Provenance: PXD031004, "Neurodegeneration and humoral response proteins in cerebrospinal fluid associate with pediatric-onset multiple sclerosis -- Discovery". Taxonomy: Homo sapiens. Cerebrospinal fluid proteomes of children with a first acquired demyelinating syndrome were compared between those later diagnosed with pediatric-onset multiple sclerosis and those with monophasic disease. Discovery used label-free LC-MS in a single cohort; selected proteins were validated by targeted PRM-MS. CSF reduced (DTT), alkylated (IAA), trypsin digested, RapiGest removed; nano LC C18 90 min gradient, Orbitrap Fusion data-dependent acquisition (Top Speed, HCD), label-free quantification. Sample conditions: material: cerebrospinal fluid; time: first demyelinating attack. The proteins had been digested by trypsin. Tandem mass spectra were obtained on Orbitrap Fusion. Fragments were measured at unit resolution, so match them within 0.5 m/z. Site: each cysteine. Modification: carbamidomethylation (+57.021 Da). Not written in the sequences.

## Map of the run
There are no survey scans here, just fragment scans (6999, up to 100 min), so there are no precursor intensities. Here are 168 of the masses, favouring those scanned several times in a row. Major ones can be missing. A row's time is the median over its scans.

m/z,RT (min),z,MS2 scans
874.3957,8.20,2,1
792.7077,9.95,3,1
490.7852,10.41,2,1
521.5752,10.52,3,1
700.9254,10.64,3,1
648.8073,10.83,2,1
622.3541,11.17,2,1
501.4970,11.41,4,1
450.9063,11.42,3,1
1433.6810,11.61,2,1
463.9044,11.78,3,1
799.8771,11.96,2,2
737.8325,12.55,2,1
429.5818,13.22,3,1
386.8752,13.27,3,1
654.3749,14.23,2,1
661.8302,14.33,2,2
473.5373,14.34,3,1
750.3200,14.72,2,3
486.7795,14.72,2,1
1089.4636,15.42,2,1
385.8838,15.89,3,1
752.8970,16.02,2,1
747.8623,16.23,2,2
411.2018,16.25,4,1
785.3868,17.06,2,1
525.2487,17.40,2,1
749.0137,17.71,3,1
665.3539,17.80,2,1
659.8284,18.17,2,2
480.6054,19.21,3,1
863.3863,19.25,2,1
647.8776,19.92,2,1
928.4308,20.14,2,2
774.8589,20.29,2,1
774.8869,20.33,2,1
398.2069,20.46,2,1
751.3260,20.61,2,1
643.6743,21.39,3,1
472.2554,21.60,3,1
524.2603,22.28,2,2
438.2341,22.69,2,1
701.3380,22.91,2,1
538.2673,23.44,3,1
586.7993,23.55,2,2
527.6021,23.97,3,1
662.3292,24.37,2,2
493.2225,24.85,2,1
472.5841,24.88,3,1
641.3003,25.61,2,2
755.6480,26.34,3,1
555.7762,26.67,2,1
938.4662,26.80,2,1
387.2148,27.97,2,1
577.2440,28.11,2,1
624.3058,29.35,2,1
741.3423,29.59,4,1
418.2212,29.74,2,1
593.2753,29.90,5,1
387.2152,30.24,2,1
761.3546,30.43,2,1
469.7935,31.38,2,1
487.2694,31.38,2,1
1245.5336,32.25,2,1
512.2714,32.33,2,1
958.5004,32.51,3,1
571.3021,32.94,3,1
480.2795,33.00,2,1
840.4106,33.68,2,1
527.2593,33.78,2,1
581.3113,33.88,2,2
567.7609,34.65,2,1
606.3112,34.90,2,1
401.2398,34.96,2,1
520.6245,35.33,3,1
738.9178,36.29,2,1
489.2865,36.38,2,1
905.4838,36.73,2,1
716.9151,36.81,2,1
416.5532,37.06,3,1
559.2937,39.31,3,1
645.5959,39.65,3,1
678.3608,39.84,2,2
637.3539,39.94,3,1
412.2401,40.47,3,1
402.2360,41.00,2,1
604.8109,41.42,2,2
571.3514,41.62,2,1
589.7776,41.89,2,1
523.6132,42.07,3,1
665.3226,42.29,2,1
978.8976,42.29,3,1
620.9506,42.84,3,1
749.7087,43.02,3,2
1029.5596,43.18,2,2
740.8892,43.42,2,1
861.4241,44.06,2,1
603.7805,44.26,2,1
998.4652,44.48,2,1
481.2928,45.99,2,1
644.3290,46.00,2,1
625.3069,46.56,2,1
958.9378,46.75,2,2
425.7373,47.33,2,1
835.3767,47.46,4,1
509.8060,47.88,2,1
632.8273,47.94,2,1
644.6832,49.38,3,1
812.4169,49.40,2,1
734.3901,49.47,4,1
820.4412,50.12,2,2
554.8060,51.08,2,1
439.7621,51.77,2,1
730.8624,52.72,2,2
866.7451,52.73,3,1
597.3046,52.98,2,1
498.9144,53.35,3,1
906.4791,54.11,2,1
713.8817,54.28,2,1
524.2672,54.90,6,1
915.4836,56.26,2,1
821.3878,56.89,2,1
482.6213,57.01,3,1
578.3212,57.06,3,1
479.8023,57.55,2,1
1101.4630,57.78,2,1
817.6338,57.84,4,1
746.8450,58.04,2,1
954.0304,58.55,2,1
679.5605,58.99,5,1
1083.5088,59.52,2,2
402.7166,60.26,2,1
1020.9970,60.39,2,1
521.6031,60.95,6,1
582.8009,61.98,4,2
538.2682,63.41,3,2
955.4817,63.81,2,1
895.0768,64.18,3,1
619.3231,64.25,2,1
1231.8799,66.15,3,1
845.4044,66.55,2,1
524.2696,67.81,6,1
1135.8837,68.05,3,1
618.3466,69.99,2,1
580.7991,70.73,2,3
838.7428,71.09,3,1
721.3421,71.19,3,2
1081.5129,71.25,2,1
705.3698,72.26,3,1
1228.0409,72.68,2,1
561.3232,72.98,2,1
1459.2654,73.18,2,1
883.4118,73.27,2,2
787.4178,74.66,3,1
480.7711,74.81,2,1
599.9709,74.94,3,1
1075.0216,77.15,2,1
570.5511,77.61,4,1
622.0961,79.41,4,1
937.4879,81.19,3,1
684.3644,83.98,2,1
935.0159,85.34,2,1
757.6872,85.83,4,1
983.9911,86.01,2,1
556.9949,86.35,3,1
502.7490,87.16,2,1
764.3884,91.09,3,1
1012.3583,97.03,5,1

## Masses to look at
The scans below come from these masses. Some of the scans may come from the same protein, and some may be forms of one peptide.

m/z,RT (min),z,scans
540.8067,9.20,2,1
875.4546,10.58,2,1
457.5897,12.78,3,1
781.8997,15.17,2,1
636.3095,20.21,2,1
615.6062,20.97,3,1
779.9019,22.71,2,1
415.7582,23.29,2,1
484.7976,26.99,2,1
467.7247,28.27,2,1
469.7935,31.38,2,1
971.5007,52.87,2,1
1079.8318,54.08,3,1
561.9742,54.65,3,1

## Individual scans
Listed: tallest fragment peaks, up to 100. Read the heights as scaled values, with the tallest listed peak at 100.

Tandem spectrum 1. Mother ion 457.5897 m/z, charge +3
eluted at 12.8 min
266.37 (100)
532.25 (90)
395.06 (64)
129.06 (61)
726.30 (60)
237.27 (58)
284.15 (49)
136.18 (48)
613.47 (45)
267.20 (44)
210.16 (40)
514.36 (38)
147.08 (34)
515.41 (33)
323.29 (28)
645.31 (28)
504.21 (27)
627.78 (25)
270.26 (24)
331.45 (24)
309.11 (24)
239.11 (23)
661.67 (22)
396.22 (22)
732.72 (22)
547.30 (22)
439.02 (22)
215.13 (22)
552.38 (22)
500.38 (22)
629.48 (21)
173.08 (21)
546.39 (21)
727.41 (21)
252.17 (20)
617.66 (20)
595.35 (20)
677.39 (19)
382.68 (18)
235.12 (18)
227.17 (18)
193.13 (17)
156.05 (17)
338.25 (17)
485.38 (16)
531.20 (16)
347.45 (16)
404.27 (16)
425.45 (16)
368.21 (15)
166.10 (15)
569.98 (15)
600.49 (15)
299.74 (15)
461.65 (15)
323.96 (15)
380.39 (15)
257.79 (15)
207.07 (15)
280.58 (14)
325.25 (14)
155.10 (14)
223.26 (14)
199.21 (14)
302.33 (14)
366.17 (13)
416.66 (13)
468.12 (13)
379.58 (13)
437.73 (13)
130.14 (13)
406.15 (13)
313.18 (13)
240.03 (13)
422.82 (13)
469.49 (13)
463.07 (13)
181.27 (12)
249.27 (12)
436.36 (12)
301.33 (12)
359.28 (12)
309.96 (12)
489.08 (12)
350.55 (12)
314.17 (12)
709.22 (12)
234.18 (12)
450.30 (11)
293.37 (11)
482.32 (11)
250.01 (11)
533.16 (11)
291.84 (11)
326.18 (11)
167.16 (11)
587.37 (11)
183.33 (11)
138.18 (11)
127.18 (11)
Ion assignments: y(1) = 147.08 | y(2) = 284.15 | y(6) = 726.30 | b(2) = 239.11 | b(3) = 338.25 | b(4) = 395.06 | b(5) = 532.25 | b(6) = 645.31 | b(6)++ = 323.29 | b(8)++ = 436.36 | y(1)-H2O = 129.06 | b(4) isotope = 396.22 | b(5) isotope = 533.16 | y(6) isotope = 727.41
Matches:
1) HTVGHIILSEHK (high)
From: Tyrosine-protein kinase Mer (MERTK, Q12866)

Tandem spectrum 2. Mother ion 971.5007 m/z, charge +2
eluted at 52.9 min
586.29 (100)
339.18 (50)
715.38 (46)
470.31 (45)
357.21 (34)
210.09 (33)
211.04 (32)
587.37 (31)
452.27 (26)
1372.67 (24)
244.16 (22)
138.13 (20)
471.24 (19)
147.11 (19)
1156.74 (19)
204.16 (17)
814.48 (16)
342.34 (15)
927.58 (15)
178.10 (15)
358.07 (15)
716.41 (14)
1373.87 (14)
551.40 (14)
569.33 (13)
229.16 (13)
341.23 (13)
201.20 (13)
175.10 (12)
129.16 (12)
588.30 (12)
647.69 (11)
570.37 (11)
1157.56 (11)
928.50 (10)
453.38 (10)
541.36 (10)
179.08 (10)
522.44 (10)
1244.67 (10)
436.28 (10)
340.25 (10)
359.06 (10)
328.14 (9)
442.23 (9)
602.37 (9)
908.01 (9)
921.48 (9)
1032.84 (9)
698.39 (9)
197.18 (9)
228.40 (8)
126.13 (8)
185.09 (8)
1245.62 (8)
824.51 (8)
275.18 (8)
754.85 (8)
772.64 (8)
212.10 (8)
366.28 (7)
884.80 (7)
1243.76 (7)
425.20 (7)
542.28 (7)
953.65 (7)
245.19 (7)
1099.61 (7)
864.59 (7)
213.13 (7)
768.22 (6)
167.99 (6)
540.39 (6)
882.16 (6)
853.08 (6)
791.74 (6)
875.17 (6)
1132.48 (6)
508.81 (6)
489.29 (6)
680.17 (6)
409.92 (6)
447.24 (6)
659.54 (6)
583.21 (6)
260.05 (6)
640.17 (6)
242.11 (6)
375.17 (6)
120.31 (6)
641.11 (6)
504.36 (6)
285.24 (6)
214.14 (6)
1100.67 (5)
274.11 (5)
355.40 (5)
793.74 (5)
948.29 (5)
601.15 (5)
Ion assignments: y(1) = 147.11 | b(2) = 229.16 | b(3) = 357.21 | b(4) = 470.31 | b(5) = 541.36 | b(8) = 824.51 | b(9) = 921.48 | y(1)-H2O = 129.16 | b(3)-H2O = 339.18 | b(4)-H2O = 452.27 | a(2) = 201.20 | a(4) = 442.23 | b(4) isotope = 471.24
Matches:
1) LDKIAGILPLDNEDQCK (high)
From: Centriolar coiled-coil protein of 110 kDa (CCP110, O43303)

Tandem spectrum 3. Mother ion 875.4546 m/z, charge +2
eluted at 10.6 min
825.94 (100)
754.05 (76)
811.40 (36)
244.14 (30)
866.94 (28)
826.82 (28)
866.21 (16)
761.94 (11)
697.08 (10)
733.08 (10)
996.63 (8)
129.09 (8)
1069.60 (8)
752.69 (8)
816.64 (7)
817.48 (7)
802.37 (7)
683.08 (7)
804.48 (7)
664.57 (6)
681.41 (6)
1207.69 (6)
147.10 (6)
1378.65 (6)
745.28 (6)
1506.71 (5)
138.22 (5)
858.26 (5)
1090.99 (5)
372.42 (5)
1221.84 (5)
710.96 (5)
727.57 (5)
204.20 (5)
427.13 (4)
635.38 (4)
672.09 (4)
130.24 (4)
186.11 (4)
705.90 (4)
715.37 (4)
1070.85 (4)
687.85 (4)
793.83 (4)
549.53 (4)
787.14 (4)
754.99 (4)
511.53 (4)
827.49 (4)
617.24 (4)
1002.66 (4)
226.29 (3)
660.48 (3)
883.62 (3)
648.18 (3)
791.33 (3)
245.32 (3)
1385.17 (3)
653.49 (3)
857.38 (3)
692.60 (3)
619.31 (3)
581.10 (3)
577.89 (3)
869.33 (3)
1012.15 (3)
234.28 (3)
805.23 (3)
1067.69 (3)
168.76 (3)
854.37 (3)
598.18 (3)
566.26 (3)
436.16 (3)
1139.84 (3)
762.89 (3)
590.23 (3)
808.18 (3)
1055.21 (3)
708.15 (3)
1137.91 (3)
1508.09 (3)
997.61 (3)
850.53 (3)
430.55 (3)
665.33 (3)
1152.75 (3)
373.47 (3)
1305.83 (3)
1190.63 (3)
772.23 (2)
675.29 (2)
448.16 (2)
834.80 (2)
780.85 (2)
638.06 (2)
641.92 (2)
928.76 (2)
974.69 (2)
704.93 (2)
Ion assignments: y(1) = 147.10 | y(8) = 1069.60 | y(11)++ = 697.08 | y(13)++ = 811.40 | b(6) = 681.41 | b(8) = 996.63 | b(11) = 1378.65 | y(1)-H2O = 129.09 | b(4)-H2O = 427.13 | y(2) or b(2) = 244.14 | y(12)++ or b(12)++ = 754.05 | p-H2O++ = 866.21 | b(8) isotope = 997.61
Matches:
1) KDNSVHWERPQ(+0.98)KPK (fairly high)
From: Alpha-2-macroglobulin (A2M, P01023)

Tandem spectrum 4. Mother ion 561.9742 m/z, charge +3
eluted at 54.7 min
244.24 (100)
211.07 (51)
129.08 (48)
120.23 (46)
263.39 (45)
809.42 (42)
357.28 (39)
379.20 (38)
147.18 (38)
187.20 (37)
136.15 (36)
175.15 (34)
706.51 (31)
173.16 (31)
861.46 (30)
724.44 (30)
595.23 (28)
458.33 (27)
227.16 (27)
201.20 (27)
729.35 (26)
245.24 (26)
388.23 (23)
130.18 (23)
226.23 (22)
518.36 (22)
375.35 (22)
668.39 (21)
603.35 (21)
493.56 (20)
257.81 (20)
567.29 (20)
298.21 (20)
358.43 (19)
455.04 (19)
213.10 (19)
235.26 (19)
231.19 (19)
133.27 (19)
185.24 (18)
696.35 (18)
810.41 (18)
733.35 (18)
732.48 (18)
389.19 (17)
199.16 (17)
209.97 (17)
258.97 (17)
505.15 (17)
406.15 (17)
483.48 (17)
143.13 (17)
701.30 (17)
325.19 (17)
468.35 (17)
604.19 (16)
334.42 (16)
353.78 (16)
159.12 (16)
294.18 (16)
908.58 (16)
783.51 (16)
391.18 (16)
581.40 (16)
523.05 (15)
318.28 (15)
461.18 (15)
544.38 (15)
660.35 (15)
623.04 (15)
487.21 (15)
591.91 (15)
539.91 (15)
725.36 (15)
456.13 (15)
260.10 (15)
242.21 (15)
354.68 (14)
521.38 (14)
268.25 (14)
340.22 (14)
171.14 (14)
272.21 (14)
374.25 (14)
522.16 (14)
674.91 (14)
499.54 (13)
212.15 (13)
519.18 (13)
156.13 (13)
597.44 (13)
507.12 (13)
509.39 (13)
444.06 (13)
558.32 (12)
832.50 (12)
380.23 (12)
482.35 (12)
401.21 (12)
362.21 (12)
Ion assignments: y(1) = 175.15 | y(2) = 272.21 | y(5) = 603.35 | y(10)++ = 523.05 | b(2) = 187.20 | a(2) = 159.12 | imm(F) = 120.23
Matches:
1) VSPAVADAVVTAFPSPR (medium)
From: Structure-specific endonuclease subunit EME2 (EME2, A4GXA9), if the peptide is right

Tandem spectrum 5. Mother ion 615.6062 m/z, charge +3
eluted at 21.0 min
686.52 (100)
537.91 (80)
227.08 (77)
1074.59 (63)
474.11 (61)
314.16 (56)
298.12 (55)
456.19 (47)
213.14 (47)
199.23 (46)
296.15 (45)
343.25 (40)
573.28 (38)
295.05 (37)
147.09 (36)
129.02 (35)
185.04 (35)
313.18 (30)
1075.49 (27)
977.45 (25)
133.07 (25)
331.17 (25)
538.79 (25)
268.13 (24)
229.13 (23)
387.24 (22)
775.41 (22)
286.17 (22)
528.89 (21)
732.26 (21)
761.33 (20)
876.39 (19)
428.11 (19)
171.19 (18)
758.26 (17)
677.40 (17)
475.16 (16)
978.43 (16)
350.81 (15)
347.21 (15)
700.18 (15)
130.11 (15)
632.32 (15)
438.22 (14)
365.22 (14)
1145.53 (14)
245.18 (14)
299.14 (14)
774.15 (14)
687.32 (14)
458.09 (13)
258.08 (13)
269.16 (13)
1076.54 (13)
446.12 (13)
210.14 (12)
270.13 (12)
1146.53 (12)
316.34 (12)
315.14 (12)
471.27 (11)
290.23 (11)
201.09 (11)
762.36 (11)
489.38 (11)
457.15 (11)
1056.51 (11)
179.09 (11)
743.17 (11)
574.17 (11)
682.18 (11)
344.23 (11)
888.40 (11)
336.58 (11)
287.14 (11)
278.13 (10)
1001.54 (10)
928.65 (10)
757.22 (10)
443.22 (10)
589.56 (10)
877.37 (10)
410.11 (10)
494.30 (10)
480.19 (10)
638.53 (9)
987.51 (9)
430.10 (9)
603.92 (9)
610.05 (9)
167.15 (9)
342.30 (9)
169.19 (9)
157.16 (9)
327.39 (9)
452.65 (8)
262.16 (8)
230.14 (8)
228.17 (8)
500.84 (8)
Ion assignments: y(1) = 147.09 | y(3) = 365.22 | y(10) = 1145.53 | y(10)++ = 573.28 | b(3) = 314.16 | b(6) = 700.18 | b(7) = 757.22 | b(8)++ = 443.22 | y(1)-H2O = 129.02 | y(3)-H2O = 347.21 | b(3)-H2O = 296.15 | a(3) or b(5)++ = 286.17 | y(10) isotope = 1146.53
Matches:
1) ESPQEEGKEM(+15.99)FATMSK (fairly high)
2) ESPQEEGKEMFATM(+15.99)SK (very low)
The doubt is over which residue is modified.
From: Nesprin-1 (SYNE1, Q8NF91)

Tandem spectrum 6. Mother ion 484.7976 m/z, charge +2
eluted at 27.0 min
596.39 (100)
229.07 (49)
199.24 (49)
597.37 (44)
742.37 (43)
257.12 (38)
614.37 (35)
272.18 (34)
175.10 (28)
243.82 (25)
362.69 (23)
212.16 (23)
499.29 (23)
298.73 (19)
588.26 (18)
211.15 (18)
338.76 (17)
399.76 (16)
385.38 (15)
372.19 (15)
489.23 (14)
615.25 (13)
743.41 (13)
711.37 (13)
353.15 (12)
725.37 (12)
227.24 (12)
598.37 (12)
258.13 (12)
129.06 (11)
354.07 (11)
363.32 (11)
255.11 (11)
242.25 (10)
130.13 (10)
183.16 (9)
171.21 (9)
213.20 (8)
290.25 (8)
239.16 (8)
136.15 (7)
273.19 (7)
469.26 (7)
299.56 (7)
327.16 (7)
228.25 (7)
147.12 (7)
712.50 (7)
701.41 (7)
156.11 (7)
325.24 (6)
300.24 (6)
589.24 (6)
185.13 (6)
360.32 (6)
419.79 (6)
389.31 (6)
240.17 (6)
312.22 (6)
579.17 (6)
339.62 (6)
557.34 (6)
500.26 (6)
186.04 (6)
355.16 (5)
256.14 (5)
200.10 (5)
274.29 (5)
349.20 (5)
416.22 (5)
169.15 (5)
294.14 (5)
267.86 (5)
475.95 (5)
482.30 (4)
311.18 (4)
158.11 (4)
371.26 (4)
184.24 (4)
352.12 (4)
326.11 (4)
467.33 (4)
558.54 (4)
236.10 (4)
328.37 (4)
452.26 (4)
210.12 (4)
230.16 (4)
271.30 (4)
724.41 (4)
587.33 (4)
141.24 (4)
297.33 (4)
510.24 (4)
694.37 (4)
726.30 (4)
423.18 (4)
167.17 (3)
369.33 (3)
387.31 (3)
Ion assignments: y(1) = 147.12 | y(5) = 597.37 | y(7)++ = 385.38 | b(3) = 257.12 | b(5) = 469.26 | b(7) = 725.37 | b(7)++ = 363.32 | y(1)-H2O = 129.06 | y(6)-H2O = 694.37 | b(2)-NH3 = 183.16 | b(3)-H2O = 239.16 | b(5)-NH3 = 452.26 | a(3) = 229.07 | y(3) or b(4) = 372.19 | y(5) isotope = 598.37 | b(7) isotope = 726.30
Matches:
1) AKGDPKKPK (high)
From: High mobility group protein B3 (HMGB3, O15347)

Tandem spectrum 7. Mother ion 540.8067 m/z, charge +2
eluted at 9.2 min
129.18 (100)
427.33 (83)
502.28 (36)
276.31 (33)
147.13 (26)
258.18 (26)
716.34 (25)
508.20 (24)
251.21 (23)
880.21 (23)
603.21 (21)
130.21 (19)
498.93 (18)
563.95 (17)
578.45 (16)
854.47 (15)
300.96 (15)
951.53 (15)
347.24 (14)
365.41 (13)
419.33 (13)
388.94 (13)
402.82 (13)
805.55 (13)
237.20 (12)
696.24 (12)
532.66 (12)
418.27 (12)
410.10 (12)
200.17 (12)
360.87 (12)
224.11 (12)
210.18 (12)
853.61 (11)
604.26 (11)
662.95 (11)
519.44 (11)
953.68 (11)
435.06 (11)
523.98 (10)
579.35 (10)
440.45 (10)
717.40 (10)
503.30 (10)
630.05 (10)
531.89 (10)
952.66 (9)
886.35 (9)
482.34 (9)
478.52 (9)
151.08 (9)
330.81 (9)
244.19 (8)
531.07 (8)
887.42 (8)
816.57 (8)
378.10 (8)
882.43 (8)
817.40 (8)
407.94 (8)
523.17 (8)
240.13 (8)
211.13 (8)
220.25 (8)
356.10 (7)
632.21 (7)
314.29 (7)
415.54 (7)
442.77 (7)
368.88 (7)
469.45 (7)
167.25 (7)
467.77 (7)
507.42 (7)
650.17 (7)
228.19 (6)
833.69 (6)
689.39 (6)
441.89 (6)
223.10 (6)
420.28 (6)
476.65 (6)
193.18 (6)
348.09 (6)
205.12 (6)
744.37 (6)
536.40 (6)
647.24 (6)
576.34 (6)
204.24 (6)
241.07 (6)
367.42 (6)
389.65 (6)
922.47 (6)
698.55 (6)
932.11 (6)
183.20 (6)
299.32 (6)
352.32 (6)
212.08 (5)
Ion assignments: y(1) = 147.13 | y(2) = 276.31 | y(4) = 502.28 | y(5) = 603.21 | y(7) = 922.47 | b(7) = 805.55 | y(1)-H2O = 129.18 | p-H2O++ = 531.89 | y(4) isotope = 503.30 | y(5) isotope = 604.26
Matches:
1) TGRYTLIEK (high)
From: Ras association domain-containing protein 8 (RASSF8, Q8NHQ8)

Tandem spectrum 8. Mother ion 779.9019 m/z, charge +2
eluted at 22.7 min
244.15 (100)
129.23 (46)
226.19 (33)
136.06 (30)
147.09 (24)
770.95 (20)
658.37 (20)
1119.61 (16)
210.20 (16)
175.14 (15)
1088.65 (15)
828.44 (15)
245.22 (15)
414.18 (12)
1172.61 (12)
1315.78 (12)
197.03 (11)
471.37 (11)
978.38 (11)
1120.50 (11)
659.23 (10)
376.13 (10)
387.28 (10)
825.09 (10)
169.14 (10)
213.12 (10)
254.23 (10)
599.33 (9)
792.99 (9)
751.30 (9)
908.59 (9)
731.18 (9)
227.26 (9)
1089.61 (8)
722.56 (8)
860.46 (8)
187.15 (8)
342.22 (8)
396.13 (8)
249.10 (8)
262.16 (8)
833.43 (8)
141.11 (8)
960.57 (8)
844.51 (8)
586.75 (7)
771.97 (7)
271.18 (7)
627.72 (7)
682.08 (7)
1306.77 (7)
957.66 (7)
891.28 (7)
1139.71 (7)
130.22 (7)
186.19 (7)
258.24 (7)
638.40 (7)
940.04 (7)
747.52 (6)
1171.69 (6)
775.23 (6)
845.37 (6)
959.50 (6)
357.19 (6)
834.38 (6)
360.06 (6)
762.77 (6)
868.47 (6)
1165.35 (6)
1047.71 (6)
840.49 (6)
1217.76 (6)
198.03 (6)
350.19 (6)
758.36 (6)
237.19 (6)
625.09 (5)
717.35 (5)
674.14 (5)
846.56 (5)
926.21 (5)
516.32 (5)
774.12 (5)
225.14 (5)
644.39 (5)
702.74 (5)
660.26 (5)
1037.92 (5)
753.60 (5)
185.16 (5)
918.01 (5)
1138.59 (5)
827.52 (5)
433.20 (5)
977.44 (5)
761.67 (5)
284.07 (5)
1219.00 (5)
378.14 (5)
Ion assignments: y(1) = 175.14 | y(3) = 387.28 | y(4) = 516.32 | y(10) = 1088.65 | y(11) = 1217.76 | b(2) = 129.23 | b(3) = 186.19 | b(4) = 342.22 | b(5) = 471.37 | b(12) = 1172.61 | y(2)-NH3 = 271.18 | b(3)-NH3 = 169.14 | b(9)-NH3 = 868.47 | b(8) or y(8) = 828.44 | p-H2O++ = 770.95 | imm(Y) = 136.06 | y(10) isotope = 1089.61
Matches:
1) AGGREPYPGSAEVIR (high)
From: Neurexin-1 (NRXN1, Q9ULB1)

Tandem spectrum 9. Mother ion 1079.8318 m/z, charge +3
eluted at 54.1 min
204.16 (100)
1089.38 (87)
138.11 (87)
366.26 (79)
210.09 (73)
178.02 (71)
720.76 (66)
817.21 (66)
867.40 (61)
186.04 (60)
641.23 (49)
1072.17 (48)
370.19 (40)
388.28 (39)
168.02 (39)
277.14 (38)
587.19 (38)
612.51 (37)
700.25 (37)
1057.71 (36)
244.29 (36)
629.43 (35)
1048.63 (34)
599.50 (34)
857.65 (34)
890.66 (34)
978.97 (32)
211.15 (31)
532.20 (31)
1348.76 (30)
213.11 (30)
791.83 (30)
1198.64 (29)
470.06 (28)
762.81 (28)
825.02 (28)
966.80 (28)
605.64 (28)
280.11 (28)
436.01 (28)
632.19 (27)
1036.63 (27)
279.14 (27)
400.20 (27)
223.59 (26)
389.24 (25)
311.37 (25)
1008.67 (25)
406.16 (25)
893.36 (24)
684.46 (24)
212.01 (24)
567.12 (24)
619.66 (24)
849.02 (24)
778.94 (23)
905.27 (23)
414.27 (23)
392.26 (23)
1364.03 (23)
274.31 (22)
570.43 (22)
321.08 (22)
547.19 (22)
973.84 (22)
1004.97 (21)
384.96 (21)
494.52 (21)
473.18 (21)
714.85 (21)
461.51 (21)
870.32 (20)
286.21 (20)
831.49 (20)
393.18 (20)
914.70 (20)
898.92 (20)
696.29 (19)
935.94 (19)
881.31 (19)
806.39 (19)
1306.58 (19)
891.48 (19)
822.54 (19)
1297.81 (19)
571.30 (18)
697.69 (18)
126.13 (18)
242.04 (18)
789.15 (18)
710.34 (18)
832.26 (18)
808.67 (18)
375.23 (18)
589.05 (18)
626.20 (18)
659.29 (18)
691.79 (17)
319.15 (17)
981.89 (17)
Ion assignments: no assignments
Matches: no confident match

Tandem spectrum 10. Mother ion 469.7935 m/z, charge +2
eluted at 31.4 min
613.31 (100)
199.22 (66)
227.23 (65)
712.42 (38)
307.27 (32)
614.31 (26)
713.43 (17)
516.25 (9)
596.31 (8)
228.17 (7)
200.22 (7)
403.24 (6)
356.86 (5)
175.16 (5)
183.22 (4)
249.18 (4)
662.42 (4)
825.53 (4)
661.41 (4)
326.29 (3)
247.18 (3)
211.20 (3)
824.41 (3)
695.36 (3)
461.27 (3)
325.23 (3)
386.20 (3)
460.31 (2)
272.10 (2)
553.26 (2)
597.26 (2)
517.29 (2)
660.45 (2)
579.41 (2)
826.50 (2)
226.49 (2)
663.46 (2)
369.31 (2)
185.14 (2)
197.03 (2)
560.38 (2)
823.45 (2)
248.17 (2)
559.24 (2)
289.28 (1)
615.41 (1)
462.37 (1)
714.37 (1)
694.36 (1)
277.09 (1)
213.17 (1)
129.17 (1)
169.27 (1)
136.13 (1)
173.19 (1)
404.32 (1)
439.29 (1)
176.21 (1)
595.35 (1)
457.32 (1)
Ion assignments: y(1) = 175.16 | y(3) = 403.24 | y(4) = 516.25 | y(5) = 613.31 | y(5)++ = 307.27 | y(6) = 712.42 | y(6)++ = 356.86 | y(7) = 825.53 | b(2) = 227.23 | b(3) = 326.29 | y(2)-NH3 = 272.10 | y(3)-NH3 = 386.20 | y(5)-NH3 = 596.31 | y(6)-NH3 = 695.36 | a(2) = 199.22 | y(3) isotope = 404.32 | y(4) isotope = 517.29 | y(5)-NH3 isotope = 597.26 | y(5) isotope = 614.31 | y(6) isotope = 713.43 | y(7) isotope = 826.50
Matches:
1) IIVPLNNR (high)
From: Immunoglobulin J chain (JCHAIN, P01591)

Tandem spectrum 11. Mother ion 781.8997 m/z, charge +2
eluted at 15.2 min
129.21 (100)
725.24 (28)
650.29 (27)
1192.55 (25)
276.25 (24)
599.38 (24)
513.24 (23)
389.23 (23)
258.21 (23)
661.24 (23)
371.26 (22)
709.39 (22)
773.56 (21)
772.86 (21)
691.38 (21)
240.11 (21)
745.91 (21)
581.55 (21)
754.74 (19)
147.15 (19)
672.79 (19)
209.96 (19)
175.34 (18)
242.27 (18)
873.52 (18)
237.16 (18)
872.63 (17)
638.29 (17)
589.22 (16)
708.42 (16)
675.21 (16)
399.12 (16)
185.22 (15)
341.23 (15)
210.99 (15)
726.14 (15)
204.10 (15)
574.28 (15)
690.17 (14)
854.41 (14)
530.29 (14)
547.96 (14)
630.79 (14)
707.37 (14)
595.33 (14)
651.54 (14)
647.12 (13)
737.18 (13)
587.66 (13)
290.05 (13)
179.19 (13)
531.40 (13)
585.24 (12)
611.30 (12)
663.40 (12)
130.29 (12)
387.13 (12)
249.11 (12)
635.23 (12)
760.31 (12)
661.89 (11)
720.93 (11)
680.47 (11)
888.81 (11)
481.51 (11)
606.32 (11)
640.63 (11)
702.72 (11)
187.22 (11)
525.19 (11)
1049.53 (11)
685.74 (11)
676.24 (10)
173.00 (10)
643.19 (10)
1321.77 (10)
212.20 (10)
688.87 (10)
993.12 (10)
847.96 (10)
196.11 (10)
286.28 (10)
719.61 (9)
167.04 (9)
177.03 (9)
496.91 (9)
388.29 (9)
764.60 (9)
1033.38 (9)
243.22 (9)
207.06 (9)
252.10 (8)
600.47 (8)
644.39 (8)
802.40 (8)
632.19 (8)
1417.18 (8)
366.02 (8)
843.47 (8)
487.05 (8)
Ion assignments: y(1) = 175.34 | y(9) = 854.41 | y(12) = 1192.55 | y(13) = 1321.77 | b(3) = 242.27 | b(4) = 371.26 | b(6) = 581.55 | b(7) = 709.39 | b(11) = 1049.53 | b(7)-H2O = 691.38 | p-H2O++ = 772.86
Matches:
1) SGPEPLQEGPGPKGGR (high)
From: Coronin-7 (CORO7, P57737)

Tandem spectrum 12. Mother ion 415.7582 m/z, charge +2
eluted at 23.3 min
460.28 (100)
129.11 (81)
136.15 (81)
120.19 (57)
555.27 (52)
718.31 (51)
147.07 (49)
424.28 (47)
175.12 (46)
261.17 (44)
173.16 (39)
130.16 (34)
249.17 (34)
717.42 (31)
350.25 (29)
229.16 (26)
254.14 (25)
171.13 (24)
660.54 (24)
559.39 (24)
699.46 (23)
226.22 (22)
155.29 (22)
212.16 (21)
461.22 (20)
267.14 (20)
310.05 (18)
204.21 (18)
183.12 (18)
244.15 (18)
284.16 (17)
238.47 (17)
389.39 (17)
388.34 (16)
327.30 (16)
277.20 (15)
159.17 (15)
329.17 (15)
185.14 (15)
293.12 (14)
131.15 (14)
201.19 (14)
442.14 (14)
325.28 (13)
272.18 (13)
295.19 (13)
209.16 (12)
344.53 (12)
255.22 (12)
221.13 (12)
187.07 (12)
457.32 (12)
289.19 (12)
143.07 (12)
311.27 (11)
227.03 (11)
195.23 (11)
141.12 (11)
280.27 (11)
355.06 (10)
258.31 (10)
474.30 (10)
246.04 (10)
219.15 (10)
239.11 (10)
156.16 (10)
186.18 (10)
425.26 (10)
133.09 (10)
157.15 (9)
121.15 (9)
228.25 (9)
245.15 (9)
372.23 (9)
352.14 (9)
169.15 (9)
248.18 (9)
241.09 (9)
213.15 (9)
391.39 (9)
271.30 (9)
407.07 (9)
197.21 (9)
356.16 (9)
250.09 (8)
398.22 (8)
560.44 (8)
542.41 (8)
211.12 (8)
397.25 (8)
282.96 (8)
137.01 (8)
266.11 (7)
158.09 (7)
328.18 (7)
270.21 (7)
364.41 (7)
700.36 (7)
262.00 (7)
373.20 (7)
Ion assignments: y(1) = 175.12 | y(4) = 460.28 | y(7) = 717.42 | b(2) = 171.13 | b(3) = 284.16 | b(6) = 555.27 | y(3)-NH3 = 372.23 | y(7)-H2O = 699.46 | b(3)-H2O = 266.11 | b(5)-H2O = 424.28 | a(2) = 143.07 | b(5)-H2O isotope = 425.26 | y(4) isotope = 461.22
Matches:
1) IGLSALTR (high)
From: Olfactory receptor 51D1 (OR51D1, Q8NGF3)

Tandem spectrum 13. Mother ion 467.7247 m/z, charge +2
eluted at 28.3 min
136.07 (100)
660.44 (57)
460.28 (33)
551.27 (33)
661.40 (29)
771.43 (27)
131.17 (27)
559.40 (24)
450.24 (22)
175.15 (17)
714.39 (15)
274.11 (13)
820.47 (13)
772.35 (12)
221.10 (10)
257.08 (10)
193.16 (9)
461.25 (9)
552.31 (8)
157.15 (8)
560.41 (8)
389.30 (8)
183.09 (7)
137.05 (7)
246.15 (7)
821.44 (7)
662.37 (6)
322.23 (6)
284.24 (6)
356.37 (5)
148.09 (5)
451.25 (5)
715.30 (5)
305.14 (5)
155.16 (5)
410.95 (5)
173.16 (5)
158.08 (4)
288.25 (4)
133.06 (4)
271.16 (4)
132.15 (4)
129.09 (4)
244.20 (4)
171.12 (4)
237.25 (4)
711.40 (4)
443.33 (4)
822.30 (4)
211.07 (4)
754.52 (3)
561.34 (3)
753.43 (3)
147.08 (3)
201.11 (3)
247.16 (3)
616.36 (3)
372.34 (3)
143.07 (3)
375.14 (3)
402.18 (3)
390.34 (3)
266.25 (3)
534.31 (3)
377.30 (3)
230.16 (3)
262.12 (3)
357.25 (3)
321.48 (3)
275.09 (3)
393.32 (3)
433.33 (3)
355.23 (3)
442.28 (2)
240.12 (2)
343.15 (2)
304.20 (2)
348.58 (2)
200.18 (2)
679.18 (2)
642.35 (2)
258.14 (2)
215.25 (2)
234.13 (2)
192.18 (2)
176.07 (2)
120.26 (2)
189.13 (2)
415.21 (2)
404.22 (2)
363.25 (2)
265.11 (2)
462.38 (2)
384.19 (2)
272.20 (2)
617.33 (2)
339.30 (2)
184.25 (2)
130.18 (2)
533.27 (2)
Ion assignments: y(2) = 274.11 | y(3) = 389.30 | y(4) = 460.28 | y(1)-H2O = 157.15 | y(2)-NH3 = 257.08 | y(4)-H2O = 442.28 | y(7)-H2O = 714.39 | y(1) or a(2) = 175.15 | y(3) isotope = 390.34 | y(4) isotope = 461.25
Matches:
1) MANGTADVR (high)
From: Cytoplasmic dynein 2 heavy chain 1 (DYNC2H1, Q8NCM8)

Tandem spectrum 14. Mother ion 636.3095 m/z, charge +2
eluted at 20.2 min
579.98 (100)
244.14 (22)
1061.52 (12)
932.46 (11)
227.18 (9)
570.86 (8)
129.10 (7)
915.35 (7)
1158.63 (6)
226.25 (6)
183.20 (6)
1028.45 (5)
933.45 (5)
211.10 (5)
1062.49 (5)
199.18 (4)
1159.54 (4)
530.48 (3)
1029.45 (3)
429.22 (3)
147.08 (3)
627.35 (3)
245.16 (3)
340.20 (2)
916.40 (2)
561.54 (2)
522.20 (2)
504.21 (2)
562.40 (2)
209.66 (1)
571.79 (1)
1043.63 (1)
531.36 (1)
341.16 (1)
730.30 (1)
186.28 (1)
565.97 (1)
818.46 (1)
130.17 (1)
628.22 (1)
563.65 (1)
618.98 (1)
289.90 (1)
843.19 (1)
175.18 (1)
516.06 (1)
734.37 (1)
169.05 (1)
Ion assignments: y(1) = 147.08 | y(11) = 1158.63 | y(11)++ = 579.98 | y(1)-H2O = 129.10 | y(11)-H2O++ = 570.86 | p-H2O++ = 627.35 | y(11) isotope = 1159.54
Matches:
1) (+42.01)-AEGETESPGPKK (medium)
2) (+42.01)-AEGETESPGKPK (very low)
Two adjacent residues could be the other way round.
From: Insulin-induced gene 2 protein (INSIG2, Q9Y5U4), if the peptide is right

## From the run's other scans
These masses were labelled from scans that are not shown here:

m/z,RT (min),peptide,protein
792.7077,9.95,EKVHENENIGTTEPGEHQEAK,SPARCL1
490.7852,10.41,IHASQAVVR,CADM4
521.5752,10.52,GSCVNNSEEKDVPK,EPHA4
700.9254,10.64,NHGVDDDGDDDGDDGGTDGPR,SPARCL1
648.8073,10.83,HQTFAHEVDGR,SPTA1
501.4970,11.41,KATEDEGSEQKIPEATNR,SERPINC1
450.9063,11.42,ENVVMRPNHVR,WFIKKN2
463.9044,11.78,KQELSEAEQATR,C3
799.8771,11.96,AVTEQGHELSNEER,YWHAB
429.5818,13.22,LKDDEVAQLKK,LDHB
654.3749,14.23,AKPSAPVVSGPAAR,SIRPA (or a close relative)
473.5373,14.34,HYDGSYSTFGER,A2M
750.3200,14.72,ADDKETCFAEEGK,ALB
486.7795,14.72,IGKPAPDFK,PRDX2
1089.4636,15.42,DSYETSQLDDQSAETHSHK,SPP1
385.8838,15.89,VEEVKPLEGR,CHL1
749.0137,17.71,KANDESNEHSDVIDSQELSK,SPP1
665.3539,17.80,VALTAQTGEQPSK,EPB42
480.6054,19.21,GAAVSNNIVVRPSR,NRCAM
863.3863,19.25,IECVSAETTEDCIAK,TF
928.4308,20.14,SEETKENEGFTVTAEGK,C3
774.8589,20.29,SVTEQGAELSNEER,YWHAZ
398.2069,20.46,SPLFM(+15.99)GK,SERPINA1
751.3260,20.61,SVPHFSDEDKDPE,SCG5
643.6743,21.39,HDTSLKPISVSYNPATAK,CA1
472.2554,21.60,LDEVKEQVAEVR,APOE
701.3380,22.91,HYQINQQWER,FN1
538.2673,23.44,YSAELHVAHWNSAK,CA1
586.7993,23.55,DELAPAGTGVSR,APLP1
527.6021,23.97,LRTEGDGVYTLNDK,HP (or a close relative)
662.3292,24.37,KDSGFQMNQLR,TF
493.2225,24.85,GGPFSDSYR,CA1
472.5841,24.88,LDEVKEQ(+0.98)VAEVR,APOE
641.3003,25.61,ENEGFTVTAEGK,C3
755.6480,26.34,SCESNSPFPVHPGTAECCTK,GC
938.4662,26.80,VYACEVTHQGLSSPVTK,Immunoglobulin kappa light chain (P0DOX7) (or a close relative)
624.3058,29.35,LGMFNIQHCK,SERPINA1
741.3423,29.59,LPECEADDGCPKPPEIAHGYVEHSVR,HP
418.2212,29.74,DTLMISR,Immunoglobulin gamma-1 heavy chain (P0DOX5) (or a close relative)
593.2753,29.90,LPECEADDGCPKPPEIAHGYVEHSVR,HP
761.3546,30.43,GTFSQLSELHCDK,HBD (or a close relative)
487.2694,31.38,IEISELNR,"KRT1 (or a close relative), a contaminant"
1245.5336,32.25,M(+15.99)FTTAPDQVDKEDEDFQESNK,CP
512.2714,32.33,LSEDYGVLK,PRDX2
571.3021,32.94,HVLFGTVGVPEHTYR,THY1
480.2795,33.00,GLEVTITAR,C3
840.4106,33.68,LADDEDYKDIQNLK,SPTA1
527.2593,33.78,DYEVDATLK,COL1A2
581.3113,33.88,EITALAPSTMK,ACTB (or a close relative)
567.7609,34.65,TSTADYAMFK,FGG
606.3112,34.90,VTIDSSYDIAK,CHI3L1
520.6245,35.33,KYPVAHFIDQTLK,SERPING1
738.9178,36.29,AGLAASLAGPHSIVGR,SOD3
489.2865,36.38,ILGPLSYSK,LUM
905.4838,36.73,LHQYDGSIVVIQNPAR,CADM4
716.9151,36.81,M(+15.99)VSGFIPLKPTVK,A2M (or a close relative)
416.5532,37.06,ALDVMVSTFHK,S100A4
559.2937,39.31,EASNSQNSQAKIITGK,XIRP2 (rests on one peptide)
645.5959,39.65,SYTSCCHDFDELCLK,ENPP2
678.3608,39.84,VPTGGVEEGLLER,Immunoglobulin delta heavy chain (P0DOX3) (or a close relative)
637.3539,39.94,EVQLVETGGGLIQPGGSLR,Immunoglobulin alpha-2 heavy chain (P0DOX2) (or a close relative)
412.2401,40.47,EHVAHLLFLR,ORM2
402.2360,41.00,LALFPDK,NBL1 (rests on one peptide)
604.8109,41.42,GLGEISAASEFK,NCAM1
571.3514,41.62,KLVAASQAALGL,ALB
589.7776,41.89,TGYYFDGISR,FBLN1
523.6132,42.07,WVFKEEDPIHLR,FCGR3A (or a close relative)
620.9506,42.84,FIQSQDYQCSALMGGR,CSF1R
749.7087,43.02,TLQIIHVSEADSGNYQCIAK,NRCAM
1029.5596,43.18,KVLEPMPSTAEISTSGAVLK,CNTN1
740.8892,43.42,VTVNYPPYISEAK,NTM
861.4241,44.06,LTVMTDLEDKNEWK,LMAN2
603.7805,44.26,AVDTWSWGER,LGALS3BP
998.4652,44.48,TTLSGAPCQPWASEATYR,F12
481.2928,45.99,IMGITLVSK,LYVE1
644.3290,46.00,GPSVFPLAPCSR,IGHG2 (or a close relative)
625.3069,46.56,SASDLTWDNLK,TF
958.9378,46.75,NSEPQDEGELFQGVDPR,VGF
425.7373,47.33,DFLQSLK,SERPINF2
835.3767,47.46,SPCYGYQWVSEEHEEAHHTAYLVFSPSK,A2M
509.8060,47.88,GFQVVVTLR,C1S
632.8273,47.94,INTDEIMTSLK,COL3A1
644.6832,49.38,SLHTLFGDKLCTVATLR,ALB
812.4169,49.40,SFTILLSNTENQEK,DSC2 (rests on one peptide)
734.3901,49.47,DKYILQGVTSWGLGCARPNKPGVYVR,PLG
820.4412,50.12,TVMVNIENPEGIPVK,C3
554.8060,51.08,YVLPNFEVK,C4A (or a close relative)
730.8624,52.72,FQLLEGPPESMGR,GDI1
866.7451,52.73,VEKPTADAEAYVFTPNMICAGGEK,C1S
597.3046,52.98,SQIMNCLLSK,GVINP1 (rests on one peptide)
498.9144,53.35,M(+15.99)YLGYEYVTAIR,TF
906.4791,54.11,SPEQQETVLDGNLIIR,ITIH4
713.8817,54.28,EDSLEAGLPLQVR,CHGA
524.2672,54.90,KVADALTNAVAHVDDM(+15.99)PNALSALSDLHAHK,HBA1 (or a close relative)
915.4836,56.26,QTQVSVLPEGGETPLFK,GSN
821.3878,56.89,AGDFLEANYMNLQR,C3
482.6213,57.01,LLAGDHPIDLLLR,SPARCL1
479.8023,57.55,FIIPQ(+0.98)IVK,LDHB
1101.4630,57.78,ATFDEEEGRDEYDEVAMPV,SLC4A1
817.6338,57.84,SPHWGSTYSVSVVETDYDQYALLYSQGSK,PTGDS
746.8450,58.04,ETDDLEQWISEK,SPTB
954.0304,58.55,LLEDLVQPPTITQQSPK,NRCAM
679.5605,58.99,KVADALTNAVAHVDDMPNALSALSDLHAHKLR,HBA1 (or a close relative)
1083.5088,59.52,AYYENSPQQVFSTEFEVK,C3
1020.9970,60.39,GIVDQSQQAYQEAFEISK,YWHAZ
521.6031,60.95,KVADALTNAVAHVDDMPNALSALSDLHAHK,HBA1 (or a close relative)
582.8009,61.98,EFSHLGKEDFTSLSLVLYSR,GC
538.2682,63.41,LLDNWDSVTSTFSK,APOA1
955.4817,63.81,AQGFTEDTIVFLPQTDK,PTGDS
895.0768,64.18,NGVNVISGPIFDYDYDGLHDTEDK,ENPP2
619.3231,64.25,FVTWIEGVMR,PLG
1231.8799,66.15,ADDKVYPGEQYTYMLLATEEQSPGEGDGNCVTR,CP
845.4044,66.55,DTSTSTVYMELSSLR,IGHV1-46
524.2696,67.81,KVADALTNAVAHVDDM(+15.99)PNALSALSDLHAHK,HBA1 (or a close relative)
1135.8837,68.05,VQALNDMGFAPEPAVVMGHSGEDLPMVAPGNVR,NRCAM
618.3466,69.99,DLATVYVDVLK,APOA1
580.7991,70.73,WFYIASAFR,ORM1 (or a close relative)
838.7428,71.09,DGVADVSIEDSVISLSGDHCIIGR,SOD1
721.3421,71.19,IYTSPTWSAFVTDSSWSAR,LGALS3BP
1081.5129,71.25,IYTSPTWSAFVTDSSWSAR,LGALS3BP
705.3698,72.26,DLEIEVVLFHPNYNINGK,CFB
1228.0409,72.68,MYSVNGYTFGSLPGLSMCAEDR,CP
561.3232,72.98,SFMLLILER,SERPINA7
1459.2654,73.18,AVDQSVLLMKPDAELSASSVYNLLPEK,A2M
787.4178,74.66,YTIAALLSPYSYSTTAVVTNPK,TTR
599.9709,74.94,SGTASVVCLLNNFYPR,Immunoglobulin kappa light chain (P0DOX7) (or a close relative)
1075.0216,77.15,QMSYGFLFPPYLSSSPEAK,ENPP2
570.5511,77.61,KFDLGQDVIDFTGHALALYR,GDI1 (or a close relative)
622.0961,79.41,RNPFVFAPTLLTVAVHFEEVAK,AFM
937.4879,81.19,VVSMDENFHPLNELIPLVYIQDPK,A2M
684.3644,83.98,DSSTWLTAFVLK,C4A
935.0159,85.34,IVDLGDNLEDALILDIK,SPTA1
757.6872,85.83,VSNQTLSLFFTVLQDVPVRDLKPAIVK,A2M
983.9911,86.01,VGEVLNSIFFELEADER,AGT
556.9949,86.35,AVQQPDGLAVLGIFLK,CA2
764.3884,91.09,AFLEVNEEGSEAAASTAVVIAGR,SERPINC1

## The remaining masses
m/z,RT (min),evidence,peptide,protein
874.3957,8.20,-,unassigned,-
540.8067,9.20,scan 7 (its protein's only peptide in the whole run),TGRYTLIEK,RASSF8 (rests on one peptide)
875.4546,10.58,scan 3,KDNSVHWERPQ(+0.98)KPK,A2M
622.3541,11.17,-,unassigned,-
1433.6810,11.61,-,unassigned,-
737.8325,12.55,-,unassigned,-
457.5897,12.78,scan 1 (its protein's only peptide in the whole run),HTVGHIILSEHK,MERTK (rests on one peptide)
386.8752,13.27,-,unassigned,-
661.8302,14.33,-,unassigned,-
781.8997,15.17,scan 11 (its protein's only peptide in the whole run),SGPEPLQEGPGPKGGR,CORO7 (rests on one peptide)
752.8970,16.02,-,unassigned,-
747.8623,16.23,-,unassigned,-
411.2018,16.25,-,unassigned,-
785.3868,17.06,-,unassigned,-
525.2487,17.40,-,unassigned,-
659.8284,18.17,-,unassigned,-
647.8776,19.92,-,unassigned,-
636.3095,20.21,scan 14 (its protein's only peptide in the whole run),(+42.01)-AEGETESPGPKK (uncertain),"INSIG2, if the peptide is right (rests on one peptide)"
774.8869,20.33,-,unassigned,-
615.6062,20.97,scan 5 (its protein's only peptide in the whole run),ESPQEEGKEM(+15.99)FATMSK (site uncertain),SYNE1 (rests on one peptide)
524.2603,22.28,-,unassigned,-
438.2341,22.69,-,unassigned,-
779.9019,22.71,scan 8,AGGREPYPGSAEVIR,NRXN1
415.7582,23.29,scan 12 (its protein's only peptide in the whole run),IGLSALTR,OR51D1 (rests on one peptide)
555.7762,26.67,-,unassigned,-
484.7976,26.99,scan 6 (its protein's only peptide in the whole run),AKGDPKKPK,HMGB3 (rests on one peptide)
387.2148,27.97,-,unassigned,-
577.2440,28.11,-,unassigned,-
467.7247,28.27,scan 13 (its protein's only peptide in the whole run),MANGTADVR,DYNC2H1 (rests on one peptide)
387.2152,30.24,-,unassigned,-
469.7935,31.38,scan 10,IIVPLNNR,JCHAIN
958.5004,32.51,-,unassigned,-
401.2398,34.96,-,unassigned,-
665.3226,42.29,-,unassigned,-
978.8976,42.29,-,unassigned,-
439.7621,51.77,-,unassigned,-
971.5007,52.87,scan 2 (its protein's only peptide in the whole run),LDKIAGILPLDNEDQCK,CCP110 (rests on one peptide)
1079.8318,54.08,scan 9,unassigned,-
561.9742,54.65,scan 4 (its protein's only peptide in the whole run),VSPAVADAVVTAFPSPR (uncertain),"EME2, if the peptide is right (rests on one peptide)"
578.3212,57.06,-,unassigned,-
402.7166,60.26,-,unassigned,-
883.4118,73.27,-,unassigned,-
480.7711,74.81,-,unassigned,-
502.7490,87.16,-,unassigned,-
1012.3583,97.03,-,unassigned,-